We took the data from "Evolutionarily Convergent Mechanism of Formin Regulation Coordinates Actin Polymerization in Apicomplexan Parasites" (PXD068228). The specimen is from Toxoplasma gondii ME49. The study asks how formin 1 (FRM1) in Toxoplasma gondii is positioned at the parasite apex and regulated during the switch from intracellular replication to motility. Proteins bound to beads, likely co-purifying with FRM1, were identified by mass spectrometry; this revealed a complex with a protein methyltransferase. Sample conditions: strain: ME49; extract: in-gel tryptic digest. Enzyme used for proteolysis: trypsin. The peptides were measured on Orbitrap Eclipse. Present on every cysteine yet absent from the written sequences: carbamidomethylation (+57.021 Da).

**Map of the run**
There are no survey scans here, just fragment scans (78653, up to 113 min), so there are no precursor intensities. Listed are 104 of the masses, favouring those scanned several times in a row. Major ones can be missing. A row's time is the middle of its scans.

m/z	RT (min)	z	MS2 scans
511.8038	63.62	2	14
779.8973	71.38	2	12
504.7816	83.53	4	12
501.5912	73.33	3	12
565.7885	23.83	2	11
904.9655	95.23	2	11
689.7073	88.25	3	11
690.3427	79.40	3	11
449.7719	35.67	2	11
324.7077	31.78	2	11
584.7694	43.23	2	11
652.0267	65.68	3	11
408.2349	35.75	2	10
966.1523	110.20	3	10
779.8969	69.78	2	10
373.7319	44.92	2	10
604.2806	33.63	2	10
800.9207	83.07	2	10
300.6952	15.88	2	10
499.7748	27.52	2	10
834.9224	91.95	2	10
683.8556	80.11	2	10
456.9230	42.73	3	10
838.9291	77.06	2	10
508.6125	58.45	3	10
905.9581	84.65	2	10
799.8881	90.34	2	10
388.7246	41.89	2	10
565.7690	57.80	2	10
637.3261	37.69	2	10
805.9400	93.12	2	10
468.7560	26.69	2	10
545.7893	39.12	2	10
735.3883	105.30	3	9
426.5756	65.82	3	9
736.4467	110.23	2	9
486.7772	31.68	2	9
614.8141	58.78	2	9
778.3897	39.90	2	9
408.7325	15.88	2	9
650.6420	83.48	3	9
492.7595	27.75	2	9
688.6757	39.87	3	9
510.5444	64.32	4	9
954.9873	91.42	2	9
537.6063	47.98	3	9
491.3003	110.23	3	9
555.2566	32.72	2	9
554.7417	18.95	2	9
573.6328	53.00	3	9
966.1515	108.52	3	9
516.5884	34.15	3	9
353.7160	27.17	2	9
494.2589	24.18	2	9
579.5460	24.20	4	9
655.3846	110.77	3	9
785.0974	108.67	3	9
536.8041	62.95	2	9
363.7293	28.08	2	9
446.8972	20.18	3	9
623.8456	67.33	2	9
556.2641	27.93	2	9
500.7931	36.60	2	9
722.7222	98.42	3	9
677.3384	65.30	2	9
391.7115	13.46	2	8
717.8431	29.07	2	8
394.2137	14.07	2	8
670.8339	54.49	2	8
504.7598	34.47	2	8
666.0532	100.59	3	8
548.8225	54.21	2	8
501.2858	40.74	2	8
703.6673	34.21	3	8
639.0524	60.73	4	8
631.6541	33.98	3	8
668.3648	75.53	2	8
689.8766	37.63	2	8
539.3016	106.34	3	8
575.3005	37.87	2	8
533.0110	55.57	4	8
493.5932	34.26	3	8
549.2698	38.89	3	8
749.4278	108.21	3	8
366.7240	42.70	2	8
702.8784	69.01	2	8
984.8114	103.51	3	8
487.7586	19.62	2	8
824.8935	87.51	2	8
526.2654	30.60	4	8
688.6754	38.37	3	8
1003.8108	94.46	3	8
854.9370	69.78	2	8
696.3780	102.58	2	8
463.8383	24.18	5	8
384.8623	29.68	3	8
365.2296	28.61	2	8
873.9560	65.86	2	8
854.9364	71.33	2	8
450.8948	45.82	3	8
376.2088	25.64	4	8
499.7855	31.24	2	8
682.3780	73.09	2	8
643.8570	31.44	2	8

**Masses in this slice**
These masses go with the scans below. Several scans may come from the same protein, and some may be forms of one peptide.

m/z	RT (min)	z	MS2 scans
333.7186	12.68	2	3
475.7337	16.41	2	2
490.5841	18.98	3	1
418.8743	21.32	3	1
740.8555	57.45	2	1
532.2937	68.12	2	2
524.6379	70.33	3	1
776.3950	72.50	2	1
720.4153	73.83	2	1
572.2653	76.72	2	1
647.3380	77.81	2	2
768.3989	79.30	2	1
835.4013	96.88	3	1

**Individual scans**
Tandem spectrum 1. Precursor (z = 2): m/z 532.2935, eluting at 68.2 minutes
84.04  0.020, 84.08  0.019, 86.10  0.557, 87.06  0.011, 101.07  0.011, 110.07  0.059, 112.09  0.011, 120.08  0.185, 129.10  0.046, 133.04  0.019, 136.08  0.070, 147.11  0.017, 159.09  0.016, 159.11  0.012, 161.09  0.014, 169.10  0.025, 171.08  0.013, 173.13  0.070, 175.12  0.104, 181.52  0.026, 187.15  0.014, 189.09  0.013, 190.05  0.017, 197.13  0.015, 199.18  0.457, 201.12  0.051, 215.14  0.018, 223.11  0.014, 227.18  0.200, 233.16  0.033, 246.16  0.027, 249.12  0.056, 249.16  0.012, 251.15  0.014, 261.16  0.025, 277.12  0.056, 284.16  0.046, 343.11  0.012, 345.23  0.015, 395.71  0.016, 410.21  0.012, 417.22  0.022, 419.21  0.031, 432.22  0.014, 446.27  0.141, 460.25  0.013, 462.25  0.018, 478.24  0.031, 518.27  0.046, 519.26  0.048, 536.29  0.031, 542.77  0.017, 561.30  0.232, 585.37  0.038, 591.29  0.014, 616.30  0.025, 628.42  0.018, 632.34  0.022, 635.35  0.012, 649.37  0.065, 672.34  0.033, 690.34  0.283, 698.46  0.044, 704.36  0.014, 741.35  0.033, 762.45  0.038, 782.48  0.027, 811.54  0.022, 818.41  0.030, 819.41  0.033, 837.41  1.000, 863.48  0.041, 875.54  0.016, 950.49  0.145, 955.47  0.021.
Assignment: LLFEDSIAR
Posterior probability: 99%
Source protein: Integral membrane bound transporter domain-containing protein (TGME49_284780, S8F828)
Peak labels:
* 84.04 = imm E-H2O
* 86.10 = imm L/I
* 112.09 = imm R-NH3
* 120.08 = imm F
* 173.13 = SI-CO internal
* 175.12 = y1
* 199.18 = a2
* 201.12 = SI internal
* 227.18 = b2
* 233.16 = LF-CO internal
* 246.16 = y2
* 249.12 = FE-CO internal
* 261.16 = LF internal
* 277.12 = FE internal
* 410.21 = y7-H2O(2+)
* 419.21 = y7(2+)
* 446.27 = y4
* 561.30 = y5
* 672.34 = y6-H2O
* 690.34 = y6
* 837.41 = y7
* 950.49 = y8

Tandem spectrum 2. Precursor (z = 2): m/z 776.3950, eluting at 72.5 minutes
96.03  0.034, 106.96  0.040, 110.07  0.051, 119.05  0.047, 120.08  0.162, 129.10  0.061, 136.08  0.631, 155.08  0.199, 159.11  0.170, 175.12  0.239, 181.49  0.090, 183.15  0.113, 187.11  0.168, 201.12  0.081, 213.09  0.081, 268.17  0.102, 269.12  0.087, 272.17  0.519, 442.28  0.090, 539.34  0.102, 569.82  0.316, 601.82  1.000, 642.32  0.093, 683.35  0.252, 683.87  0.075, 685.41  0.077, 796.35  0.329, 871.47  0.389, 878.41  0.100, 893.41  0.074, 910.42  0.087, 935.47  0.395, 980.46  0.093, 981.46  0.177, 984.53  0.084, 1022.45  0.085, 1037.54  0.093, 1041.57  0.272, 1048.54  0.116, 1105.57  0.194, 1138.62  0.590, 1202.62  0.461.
Assignment: SVYPGLGENSLLM(ox)R
Posterior probability: 90%
Source protein: NUP210 Ig-like domain-containing protein (TGME49_297745, S8GJZ6)
Peak labels:
* 136.08 = imm Y
* 155.08 = PG internal
* 159.11 = a2
* 175.12 = y1
* 187.11 = b2
* 201.12 = SL internal
* 268.17 = PGL internal
* 569.82 = y11-CH4SO(2+)
* 601.82 = y11(2+)
* 683.35 = y12(2+)
* 871.47 = y8-CH4SO
* 935.47 = y8
* 1041.57 = y10-CH4SO
* 1048.54 = y9
* 1105.57 = y10
* 1138.62 = y11-CH4SO
* 1202.62 = y11

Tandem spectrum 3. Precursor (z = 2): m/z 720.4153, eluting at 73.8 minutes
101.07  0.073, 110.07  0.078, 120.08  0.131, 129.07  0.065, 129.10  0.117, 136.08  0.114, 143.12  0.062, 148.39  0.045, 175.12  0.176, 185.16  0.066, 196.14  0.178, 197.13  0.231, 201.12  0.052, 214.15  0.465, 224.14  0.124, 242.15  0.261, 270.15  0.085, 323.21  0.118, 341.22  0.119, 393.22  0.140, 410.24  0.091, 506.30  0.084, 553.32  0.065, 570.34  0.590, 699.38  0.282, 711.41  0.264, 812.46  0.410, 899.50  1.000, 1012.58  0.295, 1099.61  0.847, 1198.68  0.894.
Assignment: QIVSLSLEPAGAVR
Posterior probability: 99%
Source protein: NUP210 Ig-like domain-containing protein (TGME49_297745, S8GJZ6)
Peak labels:
* 101.07 = a1
* 129.07 = AG internal
* 175.12 = y1
* 201.12 = SL internal
* 214.15 = a2
* 224.14 = b2-H2O
* 242.15 = b2
* 323.21 = b3-H2O
* 341.22 = b3
* 410.24 = b4-H2O
* 570.34 = y6
* 699.38 = y7
* 711.41 = precursor-H2O(2+)
* 812.46 = y8
* 899.50 = y9
* 1012.58 = y10
* 1099.61 = y11
* 1198.68 = y12

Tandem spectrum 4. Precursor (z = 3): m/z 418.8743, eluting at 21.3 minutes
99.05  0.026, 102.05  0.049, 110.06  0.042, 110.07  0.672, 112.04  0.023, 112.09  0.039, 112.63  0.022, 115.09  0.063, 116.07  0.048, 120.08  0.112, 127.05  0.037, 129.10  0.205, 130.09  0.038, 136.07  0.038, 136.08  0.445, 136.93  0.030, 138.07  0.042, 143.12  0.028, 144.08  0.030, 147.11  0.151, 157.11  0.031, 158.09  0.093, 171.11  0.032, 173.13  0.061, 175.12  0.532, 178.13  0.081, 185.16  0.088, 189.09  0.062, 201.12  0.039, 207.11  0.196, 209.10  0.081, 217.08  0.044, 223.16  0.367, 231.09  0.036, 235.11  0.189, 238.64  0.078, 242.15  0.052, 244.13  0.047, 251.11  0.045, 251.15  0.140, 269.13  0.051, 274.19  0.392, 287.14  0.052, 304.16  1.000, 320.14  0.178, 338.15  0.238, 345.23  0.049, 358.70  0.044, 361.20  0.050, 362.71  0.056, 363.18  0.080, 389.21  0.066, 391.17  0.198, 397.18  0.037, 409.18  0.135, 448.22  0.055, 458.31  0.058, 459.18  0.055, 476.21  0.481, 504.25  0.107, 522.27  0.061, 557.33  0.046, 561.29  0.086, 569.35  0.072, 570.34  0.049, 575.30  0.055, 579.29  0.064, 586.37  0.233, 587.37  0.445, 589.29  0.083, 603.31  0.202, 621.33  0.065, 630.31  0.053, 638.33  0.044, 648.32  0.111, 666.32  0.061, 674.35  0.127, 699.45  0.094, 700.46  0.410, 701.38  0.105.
Assignment: EAHALGSLGDER
Posterior probability: 99%
Source protein: NUP210 Ig-like domain-containing protein (TGME49_297745, S8GJZ6)
Peak labels:
* 102.05 = a1
* 110.07 = imm H
* 112.09 = imm R-NH3
* 143.12 = LG-CO internal
* 157.11 = y1-H2O
* 158.09 = y1-NH3
* 171.11 = LG internal
* 173.13 = SL-CO internal
* 175.12 = y1
* 201.12 = SL internal
* 209.10 = AH internal
* 242.15 = ALG internal
* 287.14 = y2-NH3
* 304.16 = y2
* 320.14 = b3-H2O
* 338.15 = b3
* 391.17 = b4-H2O
* 409.18 = b4
* 459.18 = y4-NH3
* 476.21 = y4
* 522.27 = b5
* 561.29 = b6-H2O
* 579.29 = b6
* 589.29 = y5
* 638.33 = a7
* 648.32 = b7-H2O
* 666.32 = b7
Likely interfering peptide: HIQLAVR [z=2] - b2 251.15, y2 274.19, y3 345.23, y4 458.31, y5 586.37, y6 699.45

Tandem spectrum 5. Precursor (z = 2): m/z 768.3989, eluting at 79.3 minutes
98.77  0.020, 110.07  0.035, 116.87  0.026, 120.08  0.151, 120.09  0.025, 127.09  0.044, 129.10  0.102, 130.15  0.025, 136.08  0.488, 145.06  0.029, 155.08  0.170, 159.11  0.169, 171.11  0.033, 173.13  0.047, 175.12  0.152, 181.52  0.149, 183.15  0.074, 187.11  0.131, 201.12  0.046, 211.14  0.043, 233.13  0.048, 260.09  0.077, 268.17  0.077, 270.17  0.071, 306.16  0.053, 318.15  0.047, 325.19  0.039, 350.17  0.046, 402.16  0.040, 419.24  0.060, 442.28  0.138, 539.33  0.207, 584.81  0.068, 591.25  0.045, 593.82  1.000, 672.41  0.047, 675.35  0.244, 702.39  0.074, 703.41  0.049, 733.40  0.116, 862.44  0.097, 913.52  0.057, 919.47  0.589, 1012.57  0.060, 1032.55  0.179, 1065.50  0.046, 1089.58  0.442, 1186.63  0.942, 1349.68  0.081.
Compared with scan 2, the neutral mass is about 15.99 Da lighter. Recurring here: that scan's b2 and y1. Moved by the same mass, divided by the ion's charge: scan 2's y8 to 919.47, y9 to 1032.55, y10 to 1089.58, y11 to 1186.63, y11(2+) to 593.82.
Assignment: SVYPGLGENSLLMR
Posterior probability: 99%
Source protein: NUP210 Ig-like domain-containing protein (TGME49_297745, S8GJZ6)
Peak labels:
* 127.09 = PG-CO internal
* 136.08 = imm Y
* 155.08 = PG internal
* 159.11 = a2
* 171.11 = GL internal
* 173.13 = SL-CO internal
* 175.12 = y1
* 187.11 = b2
* 201.12 = SL internal
* 268.17 = PGL internal
* 306.16 = y2
* 318.15 = YPG internal
* 350.17 = b3
* 419.24 = y3
* 584.81 = y11-H2O(2+)
* 593.82 = y11(2+)
* 675.35 = y12(2+)
* 733.40 = y6
* 862.44 = y7
* 919.47 = y8
* 1032.55 = y9
* 1089.58 = y10
* 1186.63 = y11
* 1349.68 = y12

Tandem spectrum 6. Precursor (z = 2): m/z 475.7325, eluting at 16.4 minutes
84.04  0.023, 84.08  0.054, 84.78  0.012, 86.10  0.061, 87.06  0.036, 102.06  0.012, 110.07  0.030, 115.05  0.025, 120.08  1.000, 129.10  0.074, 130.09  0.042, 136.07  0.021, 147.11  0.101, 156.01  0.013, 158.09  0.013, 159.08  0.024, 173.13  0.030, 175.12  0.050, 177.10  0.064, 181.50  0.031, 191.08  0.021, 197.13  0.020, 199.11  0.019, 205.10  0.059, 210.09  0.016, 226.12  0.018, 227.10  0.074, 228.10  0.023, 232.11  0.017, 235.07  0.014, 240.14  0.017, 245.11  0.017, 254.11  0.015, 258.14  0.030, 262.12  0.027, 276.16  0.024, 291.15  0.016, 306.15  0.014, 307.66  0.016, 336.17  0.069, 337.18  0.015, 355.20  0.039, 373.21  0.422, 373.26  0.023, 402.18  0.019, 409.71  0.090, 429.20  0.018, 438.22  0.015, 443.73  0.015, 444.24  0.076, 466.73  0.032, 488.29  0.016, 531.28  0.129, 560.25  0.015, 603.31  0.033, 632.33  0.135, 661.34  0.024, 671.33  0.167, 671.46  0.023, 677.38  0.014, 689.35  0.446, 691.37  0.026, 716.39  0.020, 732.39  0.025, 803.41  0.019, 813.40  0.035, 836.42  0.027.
Assignment: GGFGTSAPEK
Posterior probability: 99%
Source protein: NUP210 Ig-like domain-containing protein (TGME49_297745, S8GJZ6)
Peak labels:
* 84.04 = imm E-H2O
* 84.08 = imm K-NH3
* 87.06 = a2
* 102.06 = imm E
* 115.05 = b2
* 120.08 = imm F
* 129.10 = y1-H2O
* 130.09 = y1-NH3
* 147.11 = y1
* 159.08 = GT internal
* 177.10 = GF-CO internal
* 199.11 = PE-CO internal
* 205.10 = GF internal
* 227.10 = PE internal
* 258.14 = y2-H2O
* 262.12 = b3
* 276.16 = y2
* 306.15 = FGT internal
* 307.66 = y6-H2O(2+)
* 336.17 = y7-H2O(2+)
* 355.20 = y3-H2O
* 373.21 = y3
* 402.18 = b5-H2O
* 409.71 = y8-H2O(2+)
* 438.22 = y9-H2O(2+)
* 444.24 = y4
* 466.73 = precursor-H2O(2+)
* 531.28 = y5
* 560.25 = b7-H2O
* 632.33 = y6
* 671.33 = y7-H2O
* 689.35 = y7
* 836.42 = y8

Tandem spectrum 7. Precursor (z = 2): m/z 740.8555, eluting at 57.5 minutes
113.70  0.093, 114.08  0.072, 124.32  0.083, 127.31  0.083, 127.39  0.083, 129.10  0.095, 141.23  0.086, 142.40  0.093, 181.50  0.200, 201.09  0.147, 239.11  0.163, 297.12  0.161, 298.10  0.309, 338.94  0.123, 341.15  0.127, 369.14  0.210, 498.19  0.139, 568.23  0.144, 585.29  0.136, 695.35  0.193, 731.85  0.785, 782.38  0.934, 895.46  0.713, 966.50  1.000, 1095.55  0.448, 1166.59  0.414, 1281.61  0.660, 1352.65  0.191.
Assignment: QADAEALSNAFSTR
Posterior probability: 99%
Source protein: NUP210 Ig-like domain-containing protein (TGME49_297745, S8GJZ6)
Peak labels:
* 201.09 = AE internal
* 297.12 = b3-H2O
* 298.10 = b3-NH3
* 369.14 = b4-NH3
* 498.19 = b5-NH3
* 568.23 = b6-H2O
* 695.35 = y6
* 731.85 = precursor-H2O(2+)
* 782.38 = y7
* 895.46 = y8
* 966.50 = y9
* 1095.55 = y10
* 1166.59 = y11
* 1281.61 = y12
* 1352.65 = y13

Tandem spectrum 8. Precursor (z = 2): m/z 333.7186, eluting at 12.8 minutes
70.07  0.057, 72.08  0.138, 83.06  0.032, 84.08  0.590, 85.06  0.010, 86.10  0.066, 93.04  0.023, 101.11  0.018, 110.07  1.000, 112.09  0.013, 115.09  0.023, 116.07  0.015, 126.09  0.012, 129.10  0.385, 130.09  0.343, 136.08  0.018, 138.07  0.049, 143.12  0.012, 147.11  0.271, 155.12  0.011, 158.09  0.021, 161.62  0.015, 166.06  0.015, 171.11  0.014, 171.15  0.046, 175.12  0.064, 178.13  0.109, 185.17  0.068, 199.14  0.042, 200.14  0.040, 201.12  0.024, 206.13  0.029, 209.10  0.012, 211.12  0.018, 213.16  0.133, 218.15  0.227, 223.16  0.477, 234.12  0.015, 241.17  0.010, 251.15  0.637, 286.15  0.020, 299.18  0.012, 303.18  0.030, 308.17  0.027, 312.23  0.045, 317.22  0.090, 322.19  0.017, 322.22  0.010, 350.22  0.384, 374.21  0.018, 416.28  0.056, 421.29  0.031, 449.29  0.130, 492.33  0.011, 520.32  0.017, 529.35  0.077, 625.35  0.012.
Assignment: unidentified

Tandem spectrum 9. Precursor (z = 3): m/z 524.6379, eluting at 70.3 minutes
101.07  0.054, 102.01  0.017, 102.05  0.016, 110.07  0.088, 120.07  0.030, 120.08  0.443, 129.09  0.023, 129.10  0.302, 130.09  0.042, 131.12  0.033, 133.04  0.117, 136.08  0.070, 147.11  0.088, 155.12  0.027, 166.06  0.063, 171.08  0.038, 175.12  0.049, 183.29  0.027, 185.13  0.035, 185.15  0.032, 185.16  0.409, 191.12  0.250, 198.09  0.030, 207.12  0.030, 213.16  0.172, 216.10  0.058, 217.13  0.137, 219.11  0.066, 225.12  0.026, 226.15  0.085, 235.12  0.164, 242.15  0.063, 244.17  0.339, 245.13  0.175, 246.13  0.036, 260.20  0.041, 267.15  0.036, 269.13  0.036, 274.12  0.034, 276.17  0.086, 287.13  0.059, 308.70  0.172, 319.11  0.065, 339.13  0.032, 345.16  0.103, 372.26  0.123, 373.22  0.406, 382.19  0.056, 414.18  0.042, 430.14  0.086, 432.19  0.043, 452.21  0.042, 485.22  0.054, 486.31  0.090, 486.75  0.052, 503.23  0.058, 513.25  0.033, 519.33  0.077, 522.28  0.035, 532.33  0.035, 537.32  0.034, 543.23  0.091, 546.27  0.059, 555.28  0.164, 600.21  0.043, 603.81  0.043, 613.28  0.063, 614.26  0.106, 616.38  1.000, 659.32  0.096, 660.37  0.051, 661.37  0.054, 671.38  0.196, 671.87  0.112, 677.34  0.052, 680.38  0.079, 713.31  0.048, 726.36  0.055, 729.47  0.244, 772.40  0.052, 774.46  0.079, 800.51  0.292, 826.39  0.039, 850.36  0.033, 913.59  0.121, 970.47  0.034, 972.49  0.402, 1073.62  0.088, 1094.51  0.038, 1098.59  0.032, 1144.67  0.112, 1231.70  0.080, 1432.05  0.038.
Assignment: VLQSACLALPFKPK
Posterior probability: 99%
Source protein: NUP210 Ig-like domain-containing protein (TGME49_297745, S8GJZ6)
Peak labels:
* 101.07 = imm Q
* 120.08 = imm F
* 129.10 = y1-H2O
* 130.09 = y1-NH3
* 133.04 = imm C(cam)
* 147.11 = y1
* 185.13 = LA internal
* 185.16 = a2
* 198.09 = QS-H2O internal
* 213.16 = b2
* 216.10 = QS internal
* 217.13 = PF-CO internal
* 226.15 = y2-H2O
* 242.15 = LQ internal
* 244.17 = y2
* 245.13 = PF internal
* 246.13 = CL-CO internal
* 269.13 = QSA-H2O internal
* 274.12 = CL internal
* 276.17 = FK internal
* 287.13 = QSA internal
* 308.70 = y5(2+)
* 319.11 = SAC internal
* 345.16 = ACL internal
* 372.26 = y3
* 373.22 = PFK internal
* 432.19 = SACL internal
* 486.31 = LPFK internal
* 519.33 = y4
* 537.32 = y9(2+)
* 616.38 = y5
* 659.32 = b6
* 671.38 = y12-H2O(2+)
* 671.87 = y12-NH3(2+)
* 680.38 = y12(2+)
* 729.47 = y6
* 772.40 = b7
* 800.51 = y7
* 913.59 = y8
* 1073.62 = y9
* 1144.67 = y10
* 1231.70 = y11

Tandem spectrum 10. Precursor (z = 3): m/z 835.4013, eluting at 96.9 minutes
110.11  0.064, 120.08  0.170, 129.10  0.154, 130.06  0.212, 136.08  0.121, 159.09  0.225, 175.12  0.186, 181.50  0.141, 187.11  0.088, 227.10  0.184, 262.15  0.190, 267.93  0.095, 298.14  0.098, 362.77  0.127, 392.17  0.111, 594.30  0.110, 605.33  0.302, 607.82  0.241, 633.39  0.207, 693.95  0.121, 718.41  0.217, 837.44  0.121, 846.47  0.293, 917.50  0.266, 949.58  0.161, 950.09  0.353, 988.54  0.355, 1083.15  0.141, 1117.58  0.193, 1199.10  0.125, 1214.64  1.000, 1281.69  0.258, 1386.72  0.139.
Assignment: EASTGNWSVWTAPEAAQLTIESR
Posterior probability: 90%
Source protein: NUP210 Ig-like domain-containing protein (TGME49_297745, S8GJZ6)
Peak labels:
* 159.09 = imm W
* 175.12 = y1
* 187.11 = SV internal
* 227.10 = PE internal
* 262.15 = y2
* 298.14 = APE internal
* 605.33 = y5
* 607.82 = y11(2+)
* 718.41 = y6
* 846.47 = y7
* 917.50 = y8
* 988.54 = y9
* 1117.58 = y10
* 1214.64 = y11
* 1386.72 = y13

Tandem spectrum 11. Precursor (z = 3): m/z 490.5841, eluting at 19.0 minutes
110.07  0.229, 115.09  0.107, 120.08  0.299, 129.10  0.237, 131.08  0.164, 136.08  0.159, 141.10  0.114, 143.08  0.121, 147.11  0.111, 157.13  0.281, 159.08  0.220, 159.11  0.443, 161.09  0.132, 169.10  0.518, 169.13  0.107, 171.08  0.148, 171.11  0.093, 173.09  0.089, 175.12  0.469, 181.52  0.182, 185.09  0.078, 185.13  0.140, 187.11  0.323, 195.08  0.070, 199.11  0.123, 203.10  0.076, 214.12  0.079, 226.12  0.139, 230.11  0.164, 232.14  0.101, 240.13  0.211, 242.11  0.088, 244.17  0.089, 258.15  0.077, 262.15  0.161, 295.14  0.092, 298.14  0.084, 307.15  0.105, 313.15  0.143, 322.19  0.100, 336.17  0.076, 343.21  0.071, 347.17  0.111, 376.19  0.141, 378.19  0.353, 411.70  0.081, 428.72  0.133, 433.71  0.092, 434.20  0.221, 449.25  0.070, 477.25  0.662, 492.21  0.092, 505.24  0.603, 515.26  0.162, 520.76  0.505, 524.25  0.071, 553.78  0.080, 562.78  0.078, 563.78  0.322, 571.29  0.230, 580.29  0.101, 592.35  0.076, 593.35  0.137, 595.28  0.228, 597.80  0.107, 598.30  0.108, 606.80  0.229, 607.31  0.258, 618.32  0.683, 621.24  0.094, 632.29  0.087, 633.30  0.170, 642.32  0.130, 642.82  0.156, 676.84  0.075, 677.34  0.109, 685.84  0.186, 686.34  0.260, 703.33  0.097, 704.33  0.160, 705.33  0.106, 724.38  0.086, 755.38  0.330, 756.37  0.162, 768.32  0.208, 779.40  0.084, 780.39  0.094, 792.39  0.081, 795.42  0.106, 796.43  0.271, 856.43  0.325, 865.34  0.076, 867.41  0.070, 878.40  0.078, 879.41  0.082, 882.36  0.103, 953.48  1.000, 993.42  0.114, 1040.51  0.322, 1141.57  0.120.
Assignment: VSAATSPTHLASGDR
Posterior probability: 99%
Source protein: NUP210 Ig-like domain-containing protein (TGME49_297745, S8GJZ6)
Peak labels:
* 110.07 = imm H
* 115.09 = AA-CO internal
* 131.08 = SA-CO internal
* 143.08 = AA internal
* 157.13 = LA-CO internal
* 159.08 = SA internal
* 159.11 = a2
* 169.10 = b2-H2O
* 171.11 = PT-CO internal
* 173.09 = AT internal
* 175.12 = y1
* 185.09 = SP internal
* 185.13 = LA internal
* 187.11 = b2
* 199.11 = PT internal
* 230.11 = SAA internal
* 240.13 = b3-H2O
* 258.15 = b3
* 322.19 = HLA internal
* 336.17 = PTH internal
* 347.17 = y3
* 378.19 = y7(2+)
* 428.72 = y8(2+)
* 434.20 = y4
* 449.25 = PTHL internal
* 477.25 = y9(2+)
* 505.24 = y5
* 520.76 = y10(2+)
* 571.29 = y11(2+)
* 597.80 = y12-H2O(2+)
* 598.30 = y12-H2O(2+)+i
* 606.80 = y12(2+)
* 607.31 = y12(2+)+i
* 618.32 = y6
* 642.32 = y13(2+)
* 642.82 = y13(2+)+i
* 676.84 = y14-H2O(2+)
* 677.34 = y14-H2O(2+)+i
* 685.84 = y14(2+)
* 686.34 = y14(2+)+i
* 755.38 = y7
* 856.43 = y8
* 953.48 = y9
* 1040.51 = y10
* 1141.57 = y11

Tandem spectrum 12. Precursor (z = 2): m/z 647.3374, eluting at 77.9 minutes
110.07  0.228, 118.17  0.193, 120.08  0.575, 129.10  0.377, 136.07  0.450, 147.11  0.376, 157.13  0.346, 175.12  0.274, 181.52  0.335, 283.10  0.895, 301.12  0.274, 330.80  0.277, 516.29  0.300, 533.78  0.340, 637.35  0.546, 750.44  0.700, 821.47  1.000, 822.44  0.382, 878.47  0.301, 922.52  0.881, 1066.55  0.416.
Assignment: EGNATAITELFK
Posterior probability: 99%
Source protein: Integral membrane bound transporter domain-containing protein (TGME49_284780, S8F828)
Peak labels:
* 120.08 = imm F
* 129.10 = y1-H2O
* 147.11 = y1
* 283.10 = b3-H2O
* 301.12 = b3
* 637.35 = y5
* 750.44 = y6
* 821.47 = y7
* 922.52 = y8

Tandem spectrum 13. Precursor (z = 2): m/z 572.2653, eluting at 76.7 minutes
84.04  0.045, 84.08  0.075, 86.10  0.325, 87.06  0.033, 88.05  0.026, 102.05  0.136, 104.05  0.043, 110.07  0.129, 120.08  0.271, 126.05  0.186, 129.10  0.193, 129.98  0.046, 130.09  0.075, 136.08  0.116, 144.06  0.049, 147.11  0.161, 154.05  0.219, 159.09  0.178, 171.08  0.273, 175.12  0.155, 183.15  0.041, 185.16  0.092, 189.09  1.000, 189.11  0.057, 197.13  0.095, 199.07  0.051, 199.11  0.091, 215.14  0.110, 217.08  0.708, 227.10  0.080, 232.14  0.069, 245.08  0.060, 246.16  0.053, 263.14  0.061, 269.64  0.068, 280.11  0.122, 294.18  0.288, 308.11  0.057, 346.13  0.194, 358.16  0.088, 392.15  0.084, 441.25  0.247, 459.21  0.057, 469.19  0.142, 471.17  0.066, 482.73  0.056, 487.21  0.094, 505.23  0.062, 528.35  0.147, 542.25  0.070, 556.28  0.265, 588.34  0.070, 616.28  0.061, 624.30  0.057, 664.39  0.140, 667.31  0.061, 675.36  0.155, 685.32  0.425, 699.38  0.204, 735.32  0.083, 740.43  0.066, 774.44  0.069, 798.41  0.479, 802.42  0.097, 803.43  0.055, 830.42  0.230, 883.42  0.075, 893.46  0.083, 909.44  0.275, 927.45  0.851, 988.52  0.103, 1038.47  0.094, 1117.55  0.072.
Assignment: SEELEDFFK
Posterior probability: 99%
Source protein: NUP210 Ig-like domain-containing protein (TGME49_297745, S8GJZ6)
Peak labels:
* 84.04 = imm E-H2O
* 84.08 = imm K-NH3
* 86.10 = imm L/I
* 102.05 = imm E
* 120.08 = imm F
* 129.10 = y1-H2O
* 130.09 = y1-NH3
* 147.11 = y1
* 189.09 = a2
* 199.07 = b2-H2O
* 217.08 = b2
* 245.08 = ED internal
* 269.64 = y4-H2O(2+)
* 294.18 = y2
* 346.13 = b3
* 358.16 = LED internal
* 392.15 = EDF internal
* 441.25 = y3
* 459.21 = b4
* 487.21 = ELED internal
* 505.23 = LEDF internal
* 556.28 = y4
* 667.31 = y5-H2O
* 685.32 = y5
* 798.41 = y6
* 909.44 = y7-H2O
* 927.45 = y7

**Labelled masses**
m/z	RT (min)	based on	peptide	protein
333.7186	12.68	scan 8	unlabelled	-
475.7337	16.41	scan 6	GGFGTSAPEK	NUP210 Ig-like domain-containing protein (S8GJZ6)
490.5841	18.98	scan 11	VSAATSPTHLASGDR	NUP210 Ig-like domain-containing protein (S8GJZ6)
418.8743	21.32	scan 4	EAHALGSLGDER	NUP210 Ig-like domain-containing protein (S8GJZ6)
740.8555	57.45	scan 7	QADAEALSNAFSTR	NUP210 Ig-like domain-containing protein (S8GJZ6)
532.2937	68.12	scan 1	LLFEDSIAR	Integral membrane bound transporter domain-containing protein (S8F828)
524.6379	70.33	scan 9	VLQSACLALPFKPK	NUP210 Ig-like domain-containing protein (S8GJZ6)
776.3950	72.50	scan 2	SVYPGLGENSLLM(ox)R	NUP210 Ig-like domain-containing protein (S8GJZ6)
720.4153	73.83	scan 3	QIVSLSLEPAGAVR	NUP210 Ig-like domain-containing protein (S8GJZ6)
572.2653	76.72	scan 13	SEELEDFFK	NUP210 Ig-like domain-containing protein (S8GJZ6)
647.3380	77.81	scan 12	EGNATAITELFK	Integral membrane bound transporter domain-containing protein (S8F828)
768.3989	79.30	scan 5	SVYPGLGENSLLMR	NUP210 Ig-like domain-containing protein (S8GJZ6)
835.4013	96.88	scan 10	EASTGNWSVWTAPEAAQLTIESR	NUP210 Ig-like domain-containing protein (S8GJZ6)

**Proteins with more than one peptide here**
- Scans 1 and 12: 2 peptides of Integral membrane bound transporter domain-containing protein (TGME49_284780, S8F828). These scans cover residues 1436-1447 and 1536-1544 of its 1600 residues.
- Scans 2, 3, 4, 5, 6, 7, 9, 10, 11 and 13: 9 peptides of NUP210 Ig-like domain-containing protein (TGME49_297745, S8GJZ6). These scans cover residues 3467-3480, 3521-3541, 3624-3638, 3646-3668, 3672-3685, 3792-3815 and 3825-3838 of its 3867 residues.